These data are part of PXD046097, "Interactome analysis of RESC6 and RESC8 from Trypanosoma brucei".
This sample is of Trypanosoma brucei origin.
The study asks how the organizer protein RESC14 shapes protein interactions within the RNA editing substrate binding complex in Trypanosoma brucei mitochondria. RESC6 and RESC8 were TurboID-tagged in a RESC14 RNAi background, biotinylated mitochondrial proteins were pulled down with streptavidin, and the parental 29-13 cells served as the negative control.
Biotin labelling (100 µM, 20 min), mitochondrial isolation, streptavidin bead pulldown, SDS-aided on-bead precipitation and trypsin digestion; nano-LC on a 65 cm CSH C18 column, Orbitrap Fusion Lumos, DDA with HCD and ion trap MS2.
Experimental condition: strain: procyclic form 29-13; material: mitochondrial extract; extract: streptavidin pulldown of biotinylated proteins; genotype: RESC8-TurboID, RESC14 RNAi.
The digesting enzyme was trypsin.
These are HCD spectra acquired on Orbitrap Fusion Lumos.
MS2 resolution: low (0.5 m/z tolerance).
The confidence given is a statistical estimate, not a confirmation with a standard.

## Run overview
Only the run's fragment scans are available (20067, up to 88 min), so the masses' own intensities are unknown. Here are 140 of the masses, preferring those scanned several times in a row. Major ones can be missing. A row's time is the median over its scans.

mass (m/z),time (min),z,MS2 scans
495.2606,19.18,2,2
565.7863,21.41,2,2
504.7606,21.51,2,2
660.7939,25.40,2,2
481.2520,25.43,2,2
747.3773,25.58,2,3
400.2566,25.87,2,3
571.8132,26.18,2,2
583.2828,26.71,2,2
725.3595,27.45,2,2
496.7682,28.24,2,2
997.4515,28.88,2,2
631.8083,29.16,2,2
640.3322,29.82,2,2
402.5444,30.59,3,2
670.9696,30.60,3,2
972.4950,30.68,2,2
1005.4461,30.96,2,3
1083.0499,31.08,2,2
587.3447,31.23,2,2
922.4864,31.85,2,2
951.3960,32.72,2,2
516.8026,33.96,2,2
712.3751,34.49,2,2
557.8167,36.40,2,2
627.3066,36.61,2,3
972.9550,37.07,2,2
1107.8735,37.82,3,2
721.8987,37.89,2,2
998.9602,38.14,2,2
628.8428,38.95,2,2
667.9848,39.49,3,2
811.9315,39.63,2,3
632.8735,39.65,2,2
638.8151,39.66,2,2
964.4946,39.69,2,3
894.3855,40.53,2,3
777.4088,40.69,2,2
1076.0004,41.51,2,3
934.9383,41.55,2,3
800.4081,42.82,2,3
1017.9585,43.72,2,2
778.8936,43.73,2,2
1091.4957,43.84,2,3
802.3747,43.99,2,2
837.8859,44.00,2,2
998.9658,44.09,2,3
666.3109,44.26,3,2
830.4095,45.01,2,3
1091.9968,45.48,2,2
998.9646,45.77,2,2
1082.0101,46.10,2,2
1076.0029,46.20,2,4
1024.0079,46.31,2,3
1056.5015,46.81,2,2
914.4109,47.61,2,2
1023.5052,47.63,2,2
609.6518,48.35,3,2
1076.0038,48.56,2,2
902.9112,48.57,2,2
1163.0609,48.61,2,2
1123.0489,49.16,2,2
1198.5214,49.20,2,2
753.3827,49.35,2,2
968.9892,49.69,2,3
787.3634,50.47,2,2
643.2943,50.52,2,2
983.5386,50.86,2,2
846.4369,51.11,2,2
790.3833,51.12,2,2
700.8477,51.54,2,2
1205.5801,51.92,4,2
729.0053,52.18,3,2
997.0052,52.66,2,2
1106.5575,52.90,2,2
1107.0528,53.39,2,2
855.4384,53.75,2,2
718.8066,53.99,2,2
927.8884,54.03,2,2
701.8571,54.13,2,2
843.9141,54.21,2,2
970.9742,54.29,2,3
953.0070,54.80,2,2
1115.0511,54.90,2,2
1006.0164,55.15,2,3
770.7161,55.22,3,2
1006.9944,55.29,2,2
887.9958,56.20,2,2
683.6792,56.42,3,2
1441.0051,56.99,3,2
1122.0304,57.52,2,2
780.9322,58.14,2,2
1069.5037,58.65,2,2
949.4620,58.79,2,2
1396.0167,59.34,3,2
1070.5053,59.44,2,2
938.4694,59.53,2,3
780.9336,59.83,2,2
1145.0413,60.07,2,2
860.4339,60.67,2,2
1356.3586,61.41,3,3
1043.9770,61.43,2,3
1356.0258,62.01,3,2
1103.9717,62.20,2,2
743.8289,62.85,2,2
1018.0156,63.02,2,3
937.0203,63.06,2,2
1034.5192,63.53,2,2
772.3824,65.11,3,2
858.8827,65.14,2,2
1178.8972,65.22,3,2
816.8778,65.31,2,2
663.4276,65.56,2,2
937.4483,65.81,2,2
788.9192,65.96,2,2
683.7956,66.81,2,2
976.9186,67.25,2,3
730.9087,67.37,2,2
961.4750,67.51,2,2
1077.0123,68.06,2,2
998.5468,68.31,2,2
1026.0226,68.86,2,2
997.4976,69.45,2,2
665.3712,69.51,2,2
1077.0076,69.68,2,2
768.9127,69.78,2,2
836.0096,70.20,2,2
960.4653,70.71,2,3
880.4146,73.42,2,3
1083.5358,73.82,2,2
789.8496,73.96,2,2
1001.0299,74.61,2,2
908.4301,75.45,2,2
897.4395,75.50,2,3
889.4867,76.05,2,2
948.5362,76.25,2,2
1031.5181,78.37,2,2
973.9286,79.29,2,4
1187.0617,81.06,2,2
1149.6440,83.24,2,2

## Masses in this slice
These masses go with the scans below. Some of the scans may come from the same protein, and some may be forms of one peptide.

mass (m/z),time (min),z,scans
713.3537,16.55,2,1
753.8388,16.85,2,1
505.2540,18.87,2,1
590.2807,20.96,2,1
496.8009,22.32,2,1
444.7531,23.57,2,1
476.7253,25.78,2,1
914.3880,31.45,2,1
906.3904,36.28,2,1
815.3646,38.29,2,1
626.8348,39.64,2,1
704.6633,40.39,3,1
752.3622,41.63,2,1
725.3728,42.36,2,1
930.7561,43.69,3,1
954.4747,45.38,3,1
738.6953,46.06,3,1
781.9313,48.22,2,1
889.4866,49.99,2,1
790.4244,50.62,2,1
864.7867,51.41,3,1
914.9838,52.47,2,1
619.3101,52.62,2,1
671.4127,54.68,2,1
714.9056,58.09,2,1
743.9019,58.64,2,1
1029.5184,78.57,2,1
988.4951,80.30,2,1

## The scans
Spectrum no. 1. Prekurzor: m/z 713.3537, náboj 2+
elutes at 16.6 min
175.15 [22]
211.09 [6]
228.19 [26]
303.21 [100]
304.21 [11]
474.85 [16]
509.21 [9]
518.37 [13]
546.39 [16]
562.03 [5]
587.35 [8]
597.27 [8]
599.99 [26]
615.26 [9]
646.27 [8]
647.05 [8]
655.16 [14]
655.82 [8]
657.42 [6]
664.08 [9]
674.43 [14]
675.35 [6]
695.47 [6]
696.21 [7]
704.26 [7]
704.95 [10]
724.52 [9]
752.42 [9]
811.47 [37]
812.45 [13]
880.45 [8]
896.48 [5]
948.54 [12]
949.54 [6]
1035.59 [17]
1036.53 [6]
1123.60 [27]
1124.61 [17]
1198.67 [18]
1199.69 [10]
Sequences that fit:
1. VQYSHHQGADKR - 99%
Protein: Uncharacterized protein (Tb05.3C6.60, Q582F0)
Fragment annotation: 175.15 y1, 211.09 b2-NH3, 228.19 b2, 303.21 y2, 474.85 y8^2, 518.37 y9^2, 546.39 y5, 587.35 a5, 597.27 b5-H2O, 599.99 y10^2, 615.26 b5, 657.42 y6-NH3, 664.08 y11^2, 674.43 y6, 675.35 y6+i, 752.42 b6, 811.47 y7, 812.45 y7+i, 880.45 b7, 948.54 y8, 949.54 y8+i, 1035.59 y9, 1036.53 y9+i, 1123.60 b10, 1124.61 b10+i, 1198.67 y10, 1199.69 y10+i

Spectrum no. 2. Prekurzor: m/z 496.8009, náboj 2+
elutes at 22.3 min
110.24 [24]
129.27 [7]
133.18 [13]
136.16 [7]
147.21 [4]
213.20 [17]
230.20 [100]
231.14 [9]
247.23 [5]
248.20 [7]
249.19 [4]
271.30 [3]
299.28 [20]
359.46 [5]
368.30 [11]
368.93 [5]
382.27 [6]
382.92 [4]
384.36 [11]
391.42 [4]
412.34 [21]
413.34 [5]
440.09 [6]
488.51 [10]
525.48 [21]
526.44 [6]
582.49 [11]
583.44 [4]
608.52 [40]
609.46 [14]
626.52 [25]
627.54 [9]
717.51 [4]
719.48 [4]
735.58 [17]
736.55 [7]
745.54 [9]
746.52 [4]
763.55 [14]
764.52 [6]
Sequences that fit: no peptide assigned

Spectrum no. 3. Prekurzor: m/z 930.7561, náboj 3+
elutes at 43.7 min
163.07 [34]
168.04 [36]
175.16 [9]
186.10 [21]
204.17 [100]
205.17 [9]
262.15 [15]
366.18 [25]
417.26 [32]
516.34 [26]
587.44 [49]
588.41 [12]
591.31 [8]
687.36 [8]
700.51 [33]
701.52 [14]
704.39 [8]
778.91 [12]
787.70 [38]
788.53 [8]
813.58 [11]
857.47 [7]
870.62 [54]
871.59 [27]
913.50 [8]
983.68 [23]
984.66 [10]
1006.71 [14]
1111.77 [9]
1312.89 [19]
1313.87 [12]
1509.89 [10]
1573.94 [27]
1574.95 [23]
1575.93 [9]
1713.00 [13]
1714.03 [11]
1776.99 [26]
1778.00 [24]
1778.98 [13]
Sequences that fit: unassigned

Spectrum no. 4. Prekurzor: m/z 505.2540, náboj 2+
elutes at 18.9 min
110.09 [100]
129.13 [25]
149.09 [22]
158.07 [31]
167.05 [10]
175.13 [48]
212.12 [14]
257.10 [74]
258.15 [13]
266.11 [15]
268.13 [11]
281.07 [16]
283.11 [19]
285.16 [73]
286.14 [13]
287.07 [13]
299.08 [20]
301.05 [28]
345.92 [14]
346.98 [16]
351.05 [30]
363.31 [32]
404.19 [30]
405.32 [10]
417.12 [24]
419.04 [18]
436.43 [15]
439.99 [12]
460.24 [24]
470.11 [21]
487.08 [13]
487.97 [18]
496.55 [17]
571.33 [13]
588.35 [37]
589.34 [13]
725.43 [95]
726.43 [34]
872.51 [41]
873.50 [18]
Sequences that fit:
1. HFHQAVDR - 99%
Protein: Mitochondrial ATP-dependent zinc metallopeptidase, putative (Tb04.2H8.240, Q584A7)
Fragment annotation: 158.07 y1-NH3, 175.13 y1, 257.10 a2, 285.16 b2, 363.31 y6^2, 404.19 b3-H2O, 405.32 b3-H2O+i, 460.24 y4, 496.55 precursor-H2O^2, 571.33 y5-NH3, 588.35 y5, 589.34 y5+i, 725.43 y6, 726.43 y6+i, 872.51 y7, 873.50 y7+i

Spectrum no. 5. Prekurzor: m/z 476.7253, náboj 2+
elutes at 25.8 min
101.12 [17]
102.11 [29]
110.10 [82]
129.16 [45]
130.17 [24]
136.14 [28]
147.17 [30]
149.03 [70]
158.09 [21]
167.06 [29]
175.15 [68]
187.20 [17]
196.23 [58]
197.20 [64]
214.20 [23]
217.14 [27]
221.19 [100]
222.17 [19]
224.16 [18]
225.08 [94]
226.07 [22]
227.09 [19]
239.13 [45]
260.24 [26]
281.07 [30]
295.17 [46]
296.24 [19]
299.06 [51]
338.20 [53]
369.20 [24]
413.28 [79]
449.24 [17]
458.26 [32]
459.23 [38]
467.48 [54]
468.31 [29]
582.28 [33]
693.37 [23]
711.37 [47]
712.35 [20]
Sequences that fit:
1. QLEDEYR - 98%
Protein: Uncharacterized protein (Tb05.3C6.60, Q582F0)
Fragment annotation: 101.12 a1, 136.14 immonium Y, 158.09 y1-NH3, 175.15 y1, 214.20 a2, 224.16 b2-H2O, 338.20 y2, 449.24 y3-H2O, 582.28 y4, 693.37 y5-H2O, 711.37 y5, 712.35 y5+i

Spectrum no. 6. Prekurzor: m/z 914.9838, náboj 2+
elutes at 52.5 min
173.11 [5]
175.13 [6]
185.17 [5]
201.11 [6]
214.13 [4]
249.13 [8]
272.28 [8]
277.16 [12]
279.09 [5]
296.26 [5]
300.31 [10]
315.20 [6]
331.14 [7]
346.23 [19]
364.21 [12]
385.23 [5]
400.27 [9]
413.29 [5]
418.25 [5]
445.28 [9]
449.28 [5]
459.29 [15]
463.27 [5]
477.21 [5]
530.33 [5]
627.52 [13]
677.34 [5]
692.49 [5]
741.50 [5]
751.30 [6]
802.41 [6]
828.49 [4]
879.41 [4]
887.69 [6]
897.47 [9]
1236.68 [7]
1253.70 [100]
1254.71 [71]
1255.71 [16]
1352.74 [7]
Sequences that fit:
1. YLSLVPSGALQNGEGAPR - 90%
Protein: RING-type E3 ubiquitin transferase (Tb03.48O8.510, Q582V4)
Fragment annotation: 175.13 y1, 249.13 a2, 272.28 y2, 277.16 b2, 346.23 b3-H2O, 364.21 b3, 400.27 y4, 449.28 a4, 459.29 b4-H2O, 477.21 b4, 627.52 y13^2, 828.49 y8, 1236.68 y13-NH3, 1253.70 y13, 1254.71 y13+i, 1352.74 y14

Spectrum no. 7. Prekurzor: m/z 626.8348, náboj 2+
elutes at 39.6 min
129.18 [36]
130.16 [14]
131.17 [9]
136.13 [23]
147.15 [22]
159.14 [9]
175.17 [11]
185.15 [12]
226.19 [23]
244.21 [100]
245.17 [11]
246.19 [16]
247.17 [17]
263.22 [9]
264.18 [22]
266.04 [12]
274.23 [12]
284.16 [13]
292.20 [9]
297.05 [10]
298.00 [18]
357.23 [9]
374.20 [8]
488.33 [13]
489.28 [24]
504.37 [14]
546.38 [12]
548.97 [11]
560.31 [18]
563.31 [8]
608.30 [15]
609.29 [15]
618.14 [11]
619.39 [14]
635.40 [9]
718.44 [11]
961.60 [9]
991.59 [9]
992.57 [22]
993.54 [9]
Sequences that fit:
1. QYVDFIKDPK - 90%
Protein: Metalloprotease, putative (Tb11.01.6360, Q381W2)
Fragment annotation: 129.18 y1-H2O, 136.13 immonium Y, 147.15 y1, 226.19 y2-H2O, 244.21 y2, 264.18 a2, 274.23 b2-H2O, 292.20 b2, 374.20 b3-NH3 or y6^2, 488.33 b4-H2O, 489.28 b4-NH3, 618.14 precursor-H2O^2, 635.40 b5-H2O, 961.60 y8, 991.59 b8-H2O, 992.57 b8-NH3, 993.54 b8-NH3+i

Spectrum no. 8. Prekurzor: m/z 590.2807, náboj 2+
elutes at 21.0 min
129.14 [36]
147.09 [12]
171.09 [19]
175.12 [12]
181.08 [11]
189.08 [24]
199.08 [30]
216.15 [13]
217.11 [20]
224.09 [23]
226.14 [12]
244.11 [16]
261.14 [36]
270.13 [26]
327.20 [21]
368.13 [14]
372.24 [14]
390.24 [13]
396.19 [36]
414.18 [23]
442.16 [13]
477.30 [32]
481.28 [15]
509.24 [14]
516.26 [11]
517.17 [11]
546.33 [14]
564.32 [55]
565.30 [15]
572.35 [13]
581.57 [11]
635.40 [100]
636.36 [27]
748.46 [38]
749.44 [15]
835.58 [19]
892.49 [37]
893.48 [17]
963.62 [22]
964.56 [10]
Sequences that fit:
1. ESAGSIASSENK - 99%
Protein: Flagellum transition zone component (Tb10.6k15.1950, Q38AB3)
Fragment annotation: 129.14 y1-H2O, 147.09 y1, 189.08 a2, 199.08 b2-H2O, 217.11 b2, 244.11 y2-NH3, 261.14 y2, 270.13 b3-H2O, 327.20 b4-H2O, 372.24 y3-H2O, 390.24 y3, 414.18 b5-H2O, 477.30 y4, 546.33 y5-H2O, 564.32 y5, 565.30 y5+i, 581.57 precursor-H2O^2, 635.40 y6, 636.36 y6+i, 748.46 y7, 749.44 y7+i, 835.58 y8, 892.49 y9, 893.48 y9+i, 963.62 y10, 964.56 y10+i

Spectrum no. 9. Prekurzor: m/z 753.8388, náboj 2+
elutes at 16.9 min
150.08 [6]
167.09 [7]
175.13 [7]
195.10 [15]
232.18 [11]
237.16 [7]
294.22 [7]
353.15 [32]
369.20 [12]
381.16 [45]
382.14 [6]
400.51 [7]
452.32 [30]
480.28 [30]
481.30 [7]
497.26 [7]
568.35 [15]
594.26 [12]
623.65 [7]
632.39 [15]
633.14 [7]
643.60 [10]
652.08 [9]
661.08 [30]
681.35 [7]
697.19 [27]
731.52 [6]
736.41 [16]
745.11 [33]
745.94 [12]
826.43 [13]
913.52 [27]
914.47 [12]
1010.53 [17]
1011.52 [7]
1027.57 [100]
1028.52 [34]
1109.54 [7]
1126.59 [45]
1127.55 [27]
Sequences that fit:
1. GEGHVNSEEAQHGR - 99%
Protein: Uncharacterized protein (Tb05.3C6.60, Q582F0)
Fragment annotation: 175.13 y1, 232.18 y2, 353.15 a4, 369.20 y3, 381.16 b4, 382.14 b4+i, 452.32 a5, 480.28 b5, 481.30 b5+i, 497.26 y4, 568.35 y5, 594.26 b6, 632.39 y11^2, 652.08 y12-H2O^2, 661.08 y12^2, 681.35 b7, 697.19 y6, 745.11 precursor-H2O^2, 826.43 y7, 913.52 y8, 914.47 y8+i, 1010.53 b10, 1011.52 b10+i, 1027.57 y9, 1028.52 y9+i, 1109.54 y10-NH3, 1126.59 y10, 1127.55 y10+i

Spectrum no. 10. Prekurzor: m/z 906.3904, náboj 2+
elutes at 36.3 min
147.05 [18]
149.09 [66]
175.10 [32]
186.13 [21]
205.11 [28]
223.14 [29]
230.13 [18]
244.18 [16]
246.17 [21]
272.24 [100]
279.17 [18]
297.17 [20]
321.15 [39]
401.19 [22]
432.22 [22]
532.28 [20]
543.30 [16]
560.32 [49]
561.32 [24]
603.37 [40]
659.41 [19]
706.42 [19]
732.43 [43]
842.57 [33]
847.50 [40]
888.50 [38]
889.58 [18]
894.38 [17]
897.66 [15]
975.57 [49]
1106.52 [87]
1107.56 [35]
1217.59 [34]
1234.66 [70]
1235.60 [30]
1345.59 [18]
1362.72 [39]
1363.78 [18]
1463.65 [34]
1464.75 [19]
Sequences that fit:
1. AGGYTQQMQDEAMEPR - 99%
Protein: Metalloprotease, putative (Tb11.01.6360, Q381W2)
Fragment annotation: 175.10 y1, 186.13 b3, 272.24 y2, 321.15 a4, 401.19 y3, 432.22 b5-H2O, 532.28 y4, 560.32 b6-H2O, 603.37 y5, 706.42 b7, 732.43 y6, 842.57 y14^2, 847.50 y7, 897.66 precursor-H2O^2, 975.57 y8, 1106.52 y9, 1107.56 y9+i, 1234.66 y10, 1235.60 y10+i, 1345.59 y11-NH3, 1362.72 y11, 1363.78 y11+i, 1463.65 y12, 1464.75 y12+i

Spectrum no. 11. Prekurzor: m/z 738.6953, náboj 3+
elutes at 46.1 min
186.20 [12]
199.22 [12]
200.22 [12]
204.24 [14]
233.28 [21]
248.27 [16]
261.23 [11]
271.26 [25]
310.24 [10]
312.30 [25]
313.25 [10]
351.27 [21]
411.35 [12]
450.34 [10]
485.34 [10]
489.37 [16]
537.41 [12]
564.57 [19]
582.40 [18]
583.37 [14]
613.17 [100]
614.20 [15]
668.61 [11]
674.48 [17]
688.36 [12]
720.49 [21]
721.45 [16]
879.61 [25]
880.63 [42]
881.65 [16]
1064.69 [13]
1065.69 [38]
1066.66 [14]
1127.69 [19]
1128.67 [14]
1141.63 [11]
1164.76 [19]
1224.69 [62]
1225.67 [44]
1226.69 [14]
Sequences that fit:
1. AAQFANNGSEPPDLQHSVFGK - 99%
Protein: Cytochrome c1, heme protein, mitochondrial (Tb08.26N11.340, D6XKS6)
Fragment annotation: 186.20 y2-H2O, 204.24 y2, 271.26 b3, 351.27 y3, 450.34 y4, 489.37 b5, 537.41 y5, 564.57 y10^2, 613.17 y11^2, 668.61 y12-H2O^2, 674.48 y6, 1127.69 y10, 1128.67 y10+i, 1224.69 y11, 1225.67 y11+i

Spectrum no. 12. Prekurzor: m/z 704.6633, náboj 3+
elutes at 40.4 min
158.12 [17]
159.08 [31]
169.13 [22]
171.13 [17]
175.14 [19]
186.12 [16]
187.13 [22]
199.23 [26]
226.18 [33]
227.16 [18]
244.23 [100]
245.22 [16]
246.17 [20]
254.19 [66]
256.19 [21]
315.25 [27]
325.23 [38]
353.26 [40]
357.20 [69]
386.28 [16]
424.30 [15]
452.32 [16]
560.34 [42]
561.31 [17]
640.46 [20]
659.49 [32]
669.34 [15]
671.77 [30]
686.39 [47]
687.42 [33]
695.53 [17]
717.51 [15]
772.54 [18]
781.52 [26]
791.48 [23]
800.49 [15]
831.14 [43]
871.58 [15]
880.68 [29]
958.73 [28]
Sequences that fit:
1. VPGVVVEC(cam)DDNHEEFAAPK - 99%
Protein: GP-PDE domain-containing protein (Tb08.11J15.720, Q57YK9)
Fragment annotation: 158.12 y3^2, 169.13 a2, 226.18 a3 or y2-H2O, 244.23 y2, 254.19 b3, 315.25 y3, 325.23 a4, 353.26 b4, 386.28 y4, 424.30 a5, 452.32 b5, 671.77 y18^3, 772.54 y13-H2O^2, 781.52 y13^2 or b14-H2O^2, 791.48 y7, 831.14 y14^2, 871.58 y15-H2O^2, 880.68 y15^2, 958.73 y17^2

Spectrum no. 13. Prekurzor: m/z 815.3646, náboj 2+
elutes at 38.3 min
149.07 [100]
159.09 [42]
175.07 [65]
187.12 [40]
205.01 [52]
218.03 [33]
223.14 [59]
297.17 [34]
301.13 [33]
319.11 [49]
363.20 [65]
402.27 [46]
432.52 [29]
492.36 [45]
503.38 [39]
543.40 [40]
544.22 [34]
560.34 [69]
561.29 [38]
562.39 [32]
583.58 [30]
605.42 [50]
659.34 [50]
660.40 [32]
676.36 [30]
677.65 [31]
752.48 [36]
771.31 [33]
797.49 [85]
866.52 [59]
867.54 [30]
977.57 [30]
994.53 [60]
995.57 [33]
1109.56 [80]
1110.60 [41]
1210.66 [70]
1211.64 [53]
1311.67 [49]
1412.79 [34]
Sequences that fit:
1. C(cam)GTTTDQNFLESTR - 99%
Protein: Uncharacterized protein (Tb04.2H8.1170, Q583W1)
Fragment annotation: 175.07 y1, 218.03 b2, 301.13 b3-H2O, 319.11 b3, 363.20 y3, 402.27 b4-H2O, 492.36 y4, 605.42 y5, 752.48 y6, 866.52 y7, 867.54 y7+i, 994.53 y8, 995.57 y8+i, 1109.56 y9, 1110.60 y9+i, 1210.66 y10, 1211.64 y10+i, 1311.67 y11, 1412.79 y12

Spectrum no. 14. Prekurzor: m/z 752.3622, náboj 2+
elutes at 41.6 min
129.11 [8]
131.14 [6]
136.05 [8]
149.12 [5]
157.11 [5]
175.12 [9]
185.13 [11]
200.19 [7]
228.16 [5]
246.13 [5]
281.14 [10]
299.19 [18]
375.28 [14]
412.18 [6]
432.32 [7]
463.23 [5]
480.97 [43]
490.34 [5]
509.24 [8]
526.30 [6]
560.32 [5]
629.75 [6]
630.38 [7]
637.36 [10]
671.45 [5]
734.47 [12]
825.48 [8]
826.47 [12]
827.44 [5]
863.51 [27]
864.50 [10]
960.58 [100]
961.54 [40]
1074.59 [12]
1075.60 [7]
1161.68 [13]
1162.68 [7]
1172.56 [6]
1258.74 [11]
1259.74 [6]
Sequences that fit:
1. SGTPSNPPEFDSLR - 99%
Protein: Hypothetical predicted multi-pass transmembrane protein (Tb08.11J15.871, Q57YK2)
Fragment annotation: 157.11 y1-H2O, 175.12 y1, 228.16 b3-H2O, 246.13 b3, 375.28 y3, 412.18 b5-H2O, 432.32 y7^2, 480.97 y8^2, 490.34 y4, 526.30 b6-H2O, 637.36 y5, 671.45 y12-H2O^2, 863.51 y7, 864.50 y7+i, 960.58 y8, 961.54 y8+i, 1074.59 y9, 1075.60 y9+i, 1161.68 y10, 1162.68 y10+i, 1258.74 y11, 1259.74 y11+i

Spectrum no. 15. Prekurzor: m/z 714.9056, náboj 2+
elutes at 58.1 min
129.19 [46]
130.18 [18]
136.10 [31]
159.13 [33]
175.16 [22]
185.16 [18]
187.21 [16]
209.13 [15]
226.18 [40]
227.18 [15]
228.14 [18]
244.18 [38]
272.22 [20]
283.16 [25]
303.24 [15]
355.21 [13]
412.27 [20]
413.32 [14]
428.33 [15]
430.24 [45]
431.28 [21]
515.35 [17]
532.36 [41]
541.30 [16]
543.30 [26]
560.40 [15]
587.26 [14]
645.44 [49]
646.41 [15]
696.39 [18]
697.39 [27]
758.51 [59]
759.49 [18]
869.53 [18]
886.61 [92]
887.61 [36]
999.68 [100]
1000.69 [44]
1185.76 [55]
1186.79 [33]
Sequences that fit:
1. DKWLQLLTQAGR - 99%
Protein: Uncharacterized protein (Tb05.26K5.370, Q57ZW1)
Fragment annotation: 159.13 immonium W, 175.16 y1, 226.18 b2-H2O, 244.18 b2, 303.24 y3, 412.27 b3-H2O, 430.24 b3, 431.28 y4, 515.35 a4 or y5-NH3, 532.36 y5, 543.30 b4, 645.44 y6, 646.41 y6+i, 758.51 y7, 759.49 y7+i, 869.53 y8-NH3 or a7, 886.61 y8, 887.61 y8+i, 999.68 y9, 1000.69 y9+i, 1185.76 y10, 1186.79 y10+i

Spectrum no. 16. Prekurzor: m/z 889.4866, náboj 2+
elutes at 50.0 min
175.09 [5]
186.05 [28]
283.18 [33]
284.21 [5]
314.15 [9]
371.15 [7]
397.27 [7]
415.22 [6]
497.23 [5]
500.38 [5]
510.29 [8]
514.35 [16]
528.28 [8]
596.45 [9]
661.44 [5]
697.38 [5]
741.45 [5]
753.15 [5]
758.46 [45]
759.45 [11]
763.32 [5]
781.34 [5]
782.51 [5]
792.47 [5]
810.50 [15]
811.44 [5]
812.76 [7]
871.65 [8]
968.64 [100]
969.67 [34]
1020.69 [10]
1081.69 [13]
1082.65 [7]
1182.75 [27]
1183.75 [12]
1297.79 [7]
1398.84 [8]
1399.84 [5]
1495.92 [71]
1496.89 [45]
Sequences that fit:
1. PGKPTDTLPIPFPNQR - 99%
Protein: Cytochrome c1, heme protein, mitochondrial (Tb08.26N11.340, D6XKS6)
Fragment annotation: 175.09 y1, 283.18 b3, 497.23 y4-NH3, 514.35 y4, 596.45 b6, 661.44 y5, 697.38 b7, 741.45 y6-NH3, 758.46 y6, 759.45 y6+i, 792.47 b8-H2O, 810.50 b8, 811.44 b8+i, 812.76 y14^2, 871.65 y7, 968.64 y8, 969.67 y8+i, 1020.69 b10, 1081.69 y9, 1082.65 y9+i, 1182.75 y10, 1183.75 y10+i, 1297.79 y11, 1398.84 y12, 1399.84 y12+i, 1495.92 y13, 1496.89 y13+i

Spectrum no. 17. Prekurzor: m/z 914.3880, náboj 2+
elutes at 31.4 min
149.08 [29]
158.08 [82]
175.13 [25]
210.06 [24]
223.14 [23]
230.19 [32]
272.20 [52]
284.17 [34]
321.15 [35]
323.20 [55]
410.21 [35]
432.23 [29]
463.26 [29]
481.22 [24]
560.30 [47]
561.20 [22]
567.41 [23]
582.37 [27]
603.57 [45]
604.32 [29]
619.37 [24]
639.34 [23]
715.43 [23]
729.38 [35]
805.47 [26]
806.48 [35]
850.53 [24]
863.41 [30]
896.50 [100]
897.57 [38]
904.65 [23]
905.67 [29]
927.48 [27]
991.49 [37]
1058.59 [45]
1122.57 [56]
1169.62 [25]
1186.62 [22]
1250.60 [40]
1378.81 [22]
Relative to scan 10, the neutral mass is about 16.00 Da heavier. The peaks in common include that scan's y1 and y2. Shifted by that mass: scan 10's y5 to 619.37, y7 to 863.41, y8 to 991.49, y9 to 1122.57, y10 to 1250.60.
Sequences that fit:
1. AGGYTQQMQDEAM(ox)EPR - 95%
Protein: Metalloprotease, putative (Tb11.01.6360, Q381W2)
Fragment annotation: 158.08 a3, 175.13 y1, 272.20 y2, 432.23 b5-H2O, 560.30 b6-H2O, 619.37 y5, 850.53 y14^2, 863.41 y7, 905.67 precursor-H2O^2, 991.49 y8, 1122.57 y9, 1250.60 y10, 1378.81 y11

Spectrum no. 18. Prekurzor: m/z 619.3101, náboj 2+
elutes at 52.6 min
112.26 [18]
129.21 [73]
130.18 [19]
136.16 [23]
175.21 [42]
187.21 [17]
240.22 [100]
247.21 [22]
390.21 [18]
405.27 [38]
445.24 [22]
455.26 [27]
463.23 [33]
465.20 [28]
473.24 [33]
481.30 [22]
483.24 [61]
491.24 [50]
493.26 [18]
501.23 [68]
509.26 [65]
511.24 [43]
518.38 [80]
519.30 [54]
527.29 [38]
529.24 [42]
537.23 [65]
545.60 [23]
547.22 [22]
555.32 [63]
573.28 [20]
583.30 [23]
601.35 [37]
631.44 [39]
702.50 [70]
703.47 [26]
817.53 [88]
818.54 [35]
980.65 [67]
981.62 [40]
Sequences that fit:
1. (ac)-SQYDAILTER - 99%
Protein: adenine phosphoribosyltransferase (Tb07.43M14.200, Q57V31)
Fragment annotation: 136.16 immonium Y, 175.21 y1, 240.22 b2-H2O, 405.27 y3, 518.38 y4, 631.44 y5, 702.50 y6, 703.47 y6+i, 817.53 y7, 818.54 y7+i, 980.65 y8, 981.62 y8+i

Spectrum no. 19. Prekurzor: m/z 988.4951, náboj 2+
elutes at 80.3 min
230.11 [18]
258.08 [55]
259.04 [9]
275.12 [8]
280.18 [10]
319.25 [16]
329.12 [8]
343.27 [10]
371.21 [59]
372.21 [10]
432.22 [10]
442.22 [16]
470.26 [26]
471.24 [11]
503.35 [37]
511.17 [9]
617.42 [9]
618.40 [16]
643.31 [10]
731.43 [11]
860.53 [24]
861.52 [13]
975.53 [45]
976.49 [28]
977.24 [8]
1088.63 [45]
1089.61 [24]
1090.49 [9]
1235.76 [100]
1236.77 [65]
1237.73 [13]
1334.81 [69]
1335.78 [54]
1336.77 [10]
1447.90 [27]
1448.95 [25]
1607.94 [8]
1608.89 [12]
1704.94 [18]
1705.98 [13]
Sequences that fit:
1. EAAPC(cam)IVFIDEIDAIGSR - 99%
Protein: Metalloprotease, putative (Tb11.01.6360, Q381W2)
Fragment annotation: 319.25 y3, 432.22 y4, 503.35 y5, 511.17 b5-H2O, 618.40 y6, 731.43 y7, 860.53 y8, 861.52 y8+i, 975.53 y9, 976.49 y9+i, 1088.63 y10, 1089.61 y10+i, 1235.76 y11, 1236.77 y11+i, 1334.81 y12, 1335.78 y12+i, 1447.90 y13, 1448.95 y13+i, 1607.94 y14, 1704.94 y15, 1705.98 y15+i

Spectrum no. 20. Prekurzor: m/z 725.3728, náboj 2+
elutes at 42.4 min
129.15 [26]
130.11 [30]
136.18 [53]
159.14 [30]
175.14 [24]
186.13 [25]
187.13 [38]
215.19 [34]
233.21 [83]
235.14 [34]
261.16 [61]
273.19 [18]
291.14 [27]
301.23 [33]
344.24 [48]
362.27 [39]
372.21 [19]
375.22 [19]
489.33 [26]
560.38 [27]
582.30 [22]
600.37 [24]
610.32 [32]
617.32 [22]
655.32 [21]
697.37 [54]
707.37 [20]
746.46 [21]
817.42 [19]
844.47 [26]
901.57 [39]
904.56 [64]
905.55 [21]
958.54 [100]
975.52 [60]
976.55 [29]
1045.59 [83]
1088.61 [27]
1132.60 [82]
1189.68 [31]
Sequences that fit:
1. FLTLASAEQNNNK - 99%
Protein: Uncharacterized protein (Tb03.3K10.230, Q57V66)
Fragment annotation: 129.15 y1-H2O, 130.11 y1-NH3, 233.21 a2, 261.16 y2 or b2, 344.24 b3-H2O, 362.27 b3, 375.22 y3, 489.33 y4, 600.37 y5-NH3, 617.32 y5, 746.46 y6, 817.42 y7, 904.56 y8, 905.55 y8+i, 958.54 y9-NH3, 975.52 y9, 976.55 y9+i, 1088.61 y10, 1189.68 y11

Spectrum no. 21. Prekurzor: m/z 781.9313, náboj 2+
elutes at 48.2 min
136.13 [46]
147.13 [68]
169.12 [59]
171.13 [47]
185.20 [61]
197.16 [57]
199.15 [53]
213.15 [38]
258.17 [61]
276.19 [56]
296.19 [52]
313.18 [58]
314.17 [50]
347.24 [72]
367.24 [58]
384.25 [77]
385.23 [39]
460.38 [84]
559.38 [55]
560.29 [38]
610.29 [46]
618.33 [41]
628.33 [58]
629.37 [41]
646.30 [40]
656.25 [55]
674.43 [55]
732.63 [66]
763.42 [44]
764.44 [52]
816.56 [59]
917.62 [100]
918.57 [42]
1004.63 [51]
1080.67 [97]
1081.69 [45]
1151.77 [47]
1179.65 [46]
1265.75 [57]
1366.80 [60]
Sequences that fit:
1. VPTNAYTSAVVLAEK - 99%
Protein: Uncharacterized protein (Tb11.01.2550, Q383K1)
Fragment annotation: 136.13 immonium Y, 147.13 y1, 169.12 a2, 197.16 b2, 276.19 y2, 347.24 y3, 384.25 a4, 460.38 y4, 559.38 y5, 628.33 b6-H2O, 646.30 b6, 732.63 y14^2, 816.56 y8, 917.62 y9, 918.57 y9+i, 1004.63 b10, 1080.67 y10, 1081.69 y10+i, 1151.77 y11, 1265.75 y12, 1366.80 y13

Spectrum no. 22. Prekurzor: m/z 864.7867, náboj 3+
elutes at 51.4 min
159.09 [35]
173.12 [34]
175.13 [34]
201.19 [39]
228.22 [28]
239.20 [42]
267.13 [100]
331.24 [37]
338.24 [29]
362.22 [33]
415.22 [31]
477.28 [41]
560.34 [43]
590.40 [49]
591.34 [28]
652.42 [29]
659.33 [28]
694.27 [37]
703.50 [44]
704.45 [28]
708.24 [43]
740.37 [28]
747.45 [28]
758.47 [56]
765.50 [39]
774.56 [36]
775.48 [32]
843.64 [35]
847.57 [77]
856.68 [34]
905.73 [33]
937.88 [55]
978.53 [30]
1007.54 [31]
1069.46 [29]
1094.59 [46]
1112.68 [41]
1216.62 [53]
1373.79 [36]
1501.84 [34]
Sequences that fit:
1. HEIGNTIVNIQNFSNHAIISSAGR - 99%
Protein: Peroxisomal membrane protein PEX16 (Tb09.160.4700, Q38ET6)
Fragment annotation: 175.13 y1, 239.20 a2, 267.13 b2, 477.28 y5, 590.40 y6, 652.42 b6, 703.50 y7, 747.45 b7-H2O, 765.50 b7, 774.56 y8, 978.53 b9, 1112.68 y11, 1373.79 y13, 1501.84 y14

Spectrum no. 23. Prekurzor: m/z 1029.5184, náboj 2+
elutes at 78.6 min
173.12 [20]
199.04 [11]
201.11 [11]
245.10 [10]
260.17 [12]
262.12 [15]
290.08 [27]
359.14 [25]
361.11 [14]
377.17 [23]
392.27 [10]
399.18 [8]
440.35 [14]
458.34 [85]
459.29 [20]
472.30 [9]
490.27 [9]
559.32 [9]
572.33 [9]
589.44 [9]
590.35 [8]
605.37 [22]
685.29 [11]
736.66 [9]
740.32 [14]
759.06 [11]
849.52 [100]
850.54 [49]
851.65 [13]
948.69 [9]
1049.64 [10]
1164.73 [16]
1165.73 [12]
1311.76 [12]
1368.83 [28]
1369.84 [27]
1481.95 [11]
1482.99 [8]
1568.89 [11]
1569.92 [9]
Sequences that fit:
1. TVC(cam)ESLGFDTVPFFPTLK - 99%
Protein: Uncharacterized protein (Tb05.3C6.60, Q582F0)
Fragment annotation: 173.12 a2, 201.11 b2, 260.17 y2, 361.11 b3, 440.35 y4-H2O, 458.34 y4, 459.29 y4+i, 472.30 b4-H2O, 490.27 b4, 559.32 b5-H2O, 605.37 y5, 849.52 y7, 850.54 y7+i, 948.69 y8, 1049.64 y9, 1164.73 y10, 1165.73 y10+i, 1311.76 y11, 1368.83 y12, 1369.84 y12+i, 1481.95 y13, 1482.99 y13+i, 1568.89 y14, 1569.92 y14+i

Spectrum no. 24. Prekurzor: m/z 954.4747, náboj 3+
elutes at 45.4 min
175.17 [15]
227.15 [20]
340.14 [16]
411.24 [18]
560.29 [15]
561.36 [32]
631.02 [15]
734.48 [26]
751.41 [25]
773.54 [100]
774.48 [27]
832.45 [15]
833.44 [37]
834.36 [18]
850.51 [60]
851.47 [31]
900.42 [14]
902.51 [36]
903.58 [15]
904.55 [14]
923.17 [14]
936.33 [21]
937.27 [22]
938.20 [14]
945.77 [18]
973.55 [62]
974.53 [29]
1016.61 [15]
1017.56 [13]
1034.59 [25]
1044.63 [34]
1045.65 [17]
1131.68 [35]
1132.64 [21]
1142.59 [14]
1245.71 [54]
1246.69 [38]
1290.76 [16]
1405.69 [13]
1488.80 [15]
Sequences that fit:
1. QIAHDGEVPSPELSGVNSAAEPDTVVSR - 90%
Protein: Peroxisomal membrane protein PEX16 (Tb09.160.4700, Q38ET6)
Fragment annotation: 175.17 y1, 561.36 y5, 631.02 b12^2, 734.48 b7-NH3, 751.41 b7, 773.54 y7, 774.48 y7+i, 832.45 b8-H2O, 833.44 b8-NH3, 834.36 b8-NH3+i, 850.51 b8, 851.47 b8+i, 902.51 y8, 903.58 y8+i, 936.33 b19-H2O^2, 973.55 y9, 974.53 y9+i, 1016.61 b10-H2O, 1034.59 b10, 1044.63 y10, 1045.65 y10+i, 1131.68 y11 or b11, 1245.71 y12, 1246.69 y12+i, 1488.80 y15

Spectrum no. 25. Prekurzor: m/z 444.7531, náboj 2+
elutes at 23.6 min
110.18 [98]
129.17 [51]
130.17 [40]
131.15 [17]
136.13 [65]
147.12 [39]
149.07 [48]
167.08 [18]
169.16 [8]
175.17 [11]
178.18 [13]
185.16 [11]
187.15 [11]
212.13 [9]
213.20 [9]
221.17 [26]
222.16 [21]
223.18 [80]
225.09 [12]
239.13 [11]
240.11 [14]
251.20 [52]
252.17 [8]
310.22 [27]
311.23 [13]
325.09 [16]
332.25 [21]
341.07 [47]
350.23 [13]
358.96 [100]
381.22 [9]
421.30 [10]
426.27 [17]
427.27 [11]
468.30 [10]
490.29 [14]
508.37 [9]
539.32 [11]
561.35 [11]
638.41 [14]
Sequences that fit:
1. HLVASAYK - 99%
Protein: Metalloprotease, putative (Tb11.01.6360, Q381W2)
Fragment annotation: 129.17 y1-H2O, 136.13 immonium Y, 147.12 y1, 223.18 a2, 251.20 b2, 310.22 y2, 332.25 b3-H2O, 350.23 b3, 381.22 y3, 421.30 b4, 468.30 y4, 490.29 b5-H2O, 508.37 b5, 539.32 y5, 561.35 b6-H2O, 638.41 y6

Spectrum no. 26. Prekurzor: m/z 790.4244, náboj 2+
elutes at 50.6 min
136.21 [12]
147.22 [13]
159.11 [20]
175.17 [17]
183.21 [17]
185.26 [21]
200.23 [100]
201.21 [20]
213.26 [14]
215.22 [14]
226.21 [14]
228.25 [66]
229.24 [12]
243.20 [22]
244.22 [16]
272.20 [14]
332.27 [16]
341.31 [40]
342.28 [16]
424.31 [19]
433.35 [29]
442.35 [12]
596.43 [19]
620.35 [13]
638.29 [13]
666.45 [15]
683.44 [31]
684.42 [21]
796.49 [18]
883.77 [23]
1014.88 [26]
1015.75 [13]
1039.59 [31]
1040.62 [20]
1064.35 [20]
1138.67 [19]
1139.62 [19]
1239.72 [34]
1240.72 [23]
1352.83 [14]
Sequences that fit:
1. NLLTVNELSYTNAK - 99%
Protein: Uncharacterized protein (Tb04.2H8.1170, Q583W1)
Fragment annotation: 136.21 immonium Y, 147.22 y1, 200.23 a2, 228.25 b2, 332.27 y3, 341.31 b3, 424.31 b4-H2O, 433.35 y4, 442.35 b4, 596.43 y5, 620.35 y11^2, 666.45 y6-NH3, 683.44 y6, 796.49 y7, 1039.59 y9, 1040.62 y9+i, 1138.67 y10, 1239.72 y11, 1240.72 y11+i, 1352.83 y12

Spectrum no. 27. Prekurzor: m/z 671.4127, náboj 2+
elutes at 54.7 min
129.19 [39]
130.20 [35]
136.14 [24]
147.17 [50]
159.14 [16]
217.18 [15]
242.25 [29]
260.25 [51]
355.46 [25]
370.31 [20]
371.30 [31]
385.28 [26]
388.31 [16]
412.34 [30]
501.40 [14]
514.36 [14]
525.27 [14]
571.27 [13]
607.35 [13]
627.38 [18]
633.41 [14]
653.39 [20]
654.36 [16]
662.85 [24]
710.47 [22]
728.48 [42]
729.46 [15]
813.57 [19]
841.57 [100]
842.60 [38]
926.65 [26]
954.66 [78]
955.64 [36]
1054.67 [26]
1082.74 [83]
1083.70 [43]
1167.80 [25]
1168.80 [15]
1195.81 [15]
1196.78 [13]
Sequences that fit:
1. RIDELTLLQLK - 99%
Protein: GP-PDE domain-containing protein (Tb08.11J15.720, Q57YK9)
Fragment annotation: 129.19 a1, 147.17 y1, 242.25 a2 or y2-H2O, 260.25 y2, 370.31 y3-H2O, 371.30 y3-NH3, 385.28 b3, 388.31 y3, 501.40 y4, 514.36 b4, 627.38 b5, 710.47 b6-H2O, 728.48 b6, 729.46 b6+i, 813.57 a7, 841.57 b7, 842.60 b7+i, 926.65 a8, 954.66 b8, 955.64 b8+i, 1054.67 y9-H2O or a9, 1082.74 b9, 1083.70 b9+i, 1167.80 y10-H2O or a10, 1195.81 b10, 1196.78 b10+i

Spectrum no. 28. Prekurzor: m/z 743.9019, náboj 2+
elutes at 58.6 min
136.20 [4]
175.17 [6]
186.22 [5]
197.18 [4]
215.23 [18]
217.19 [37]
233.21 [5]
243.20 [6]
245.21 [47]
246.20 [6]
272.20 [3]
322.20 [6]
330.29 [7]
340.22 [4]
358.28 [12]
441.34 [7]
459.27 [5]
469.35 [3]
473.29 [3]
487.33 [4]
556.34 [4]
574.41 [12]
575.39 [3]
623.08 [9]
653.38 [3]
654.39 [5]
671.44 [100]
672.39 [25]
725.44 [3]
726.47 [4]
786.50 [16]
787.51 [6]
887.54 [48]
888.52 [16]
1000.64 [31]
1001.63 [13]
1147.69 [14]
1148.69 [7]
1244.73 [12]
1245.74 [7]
Sequences that fit:
1. ELPFITDPTGQIR - 99%
Protein: GP-PDE domain-containing protein (Tb08.11J15.720, Q57YK9)
Fragment annotation: 175.17 y1, 215.23 a2, 243.20 b2, 322.20 b3-H2O, 340.22 b3, 459.27 a4, 469.35 b4-H2O, 473.29 y4, 487.33 b4, 556.34 y5-H2O, 574.41 y5, 575.39 y5+i, 623.08 y11^2, 653.38 y6-H2O, 654.39 y6-NH3, 671.44 y6, 672.39 y6+i, 786.50 y7, 787.51 y7+i, 887.54 y8, 888.52 y8+i, 1000.64 y9, 1001.63 y9+i, 1147.69 y10, 1148.69 y10+i, 1244.73 y11, 1245.74 y11+i

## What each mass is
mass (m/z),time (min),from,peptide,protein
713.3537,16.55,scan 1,VQYSHHQGADKR,Tb05.3C6.60
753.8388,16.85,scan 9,GEGHVNSEEAQHGR,Tb05.3C6.60
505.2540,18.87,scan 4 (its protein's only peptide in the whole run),HFHQAVDR,Tb04.2H8.240 (rests on one peptide)
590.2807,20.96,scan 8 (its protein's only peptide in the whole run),ESAGSIASSENK,Flagellum transition zone component (Q38AB3) (rests on one peptide)
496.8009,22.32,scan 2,unassigned,-
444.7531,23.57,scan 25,HLVASAYK,"Metalloprotease, putative (Q381W2)"
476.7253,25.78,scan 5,QLEDEYR,Tb05.3C6.60
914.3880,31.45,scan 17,AGGYTQQMQDEAM(ox)EPR,"Metalloprotease, putative (Q381W2)"
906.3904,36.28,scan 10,AGGYTQQMQDEAMEPR,"Metalloprotease, putative (Q381W2)"
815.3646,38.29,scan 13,C(cam)GTTTDQNFLESTR,Uncharacterized protein (Q583W1)
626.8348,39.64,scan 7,QYVDFIKDPK,"Metalloprotease, putative (Q381W2)"
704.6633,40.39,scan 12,VPGVVVEC(cam)DDNHEEFAAPK,Tb08.11J15.720
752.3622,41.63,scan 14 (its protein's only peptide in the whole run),SGTPSNPPEFDSLR,Tb08.11J15.871 (rests on one peptide)
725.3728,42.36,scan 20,FLTLASAEQNNNK,Tb03.3K10.230
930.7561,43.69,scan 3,unassigned,-
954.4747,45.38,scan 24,QIAHDGEVPSPELSGVNSAAEPDTVVSR,Peroxisomal membrane protein PEX16 (Q38ET6)
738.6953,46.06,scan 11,AAQFANNGSEPPDLQHSVFGK,Tb08.26N11.340
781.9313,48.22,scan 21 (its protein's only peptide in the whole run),VPTNAYTSAVVLAEK,Uncharacterized protein (Q383K1) (rests on one peptide)
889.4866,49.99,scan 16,PGKPTDTLPIPFPNQR,Tb08.26N11.340
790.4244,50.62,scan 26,NLLTVNELSYTNAK,Uncharacterized protein (Q583W1)
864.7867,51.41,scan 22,HEIGNTIVNIQNFSNHAIISSAGR,Peroxisomal membrane protein PEX16 (Q38ET6)
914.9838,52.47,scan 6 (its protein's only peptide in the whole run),YLSLVPSGALQNGEGAPR,Tb03.48O8.510 (rests on one peptide)
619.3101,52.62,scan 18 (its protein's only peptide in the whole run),(ac)-SQYDAILTER,Tb07.43M14.200 (rests on one peptide)
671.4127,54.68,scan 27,RIDELTLLQLK,Tb08.11J15.720
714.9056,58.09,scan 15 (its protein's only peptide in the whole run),DKWLQLLTQAGR,Tb05.26K5.370 (rests on one peptide)
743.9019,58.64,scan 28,ELPFITDPTGQIR,Tb08.11J15.720
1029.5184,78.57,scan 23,TVC(cam)ESLGFDTVPFFPTLK,Tb05.3C6.60
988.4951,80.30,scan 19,EAAPC(cam)IVFIDEIDAIGSR,"Metalloprotease, putative (Q381W2)"

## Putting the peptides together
- Scans 1, 5, 9 and 23: 4 peptides of Uncharacterized protein (Tb05.3C6.60, Q582F0). These scans cover residues 89-100, 251-268, 378-391 and 519-525 of its 529 residues.
- Scans 7, 10, 17, 19 and 25: 4 peptides of Metalloprotease, putative (Tb11.01.6360, Q381W2). These scans cover residues 187-196, 263-280, 523-538 and 625-632 of its 677 residues.
- Scans 11 and 16: 2 peptides of Cytochrome c1, heme protein, mitochondrial (Tb08.26N11.340, D6XKS6). These scans cover residues 90-126 of its 258 residues.
- Scans 12, 27 and 28: 3 peptides of GP-PDE domain-containing protein (Tb08.11J15.720, Q57YK9). These scans cover residues 100-123 and 286-304 of its 333 residues.
- Scans 13 and 26: 2 peptides of Uncharacterized protein (Tb04.2H8.1170, Q583W1). These scans cover residues 90-103 and 164-177 of its 249 residues.
- Scans 22 and 24: 2 peptides of Peroxisomal membrane protein PEX16 (Tb09.160.4700, Q38ET6). These scans cover residues 43-66 and 356-383 of its 453 residues.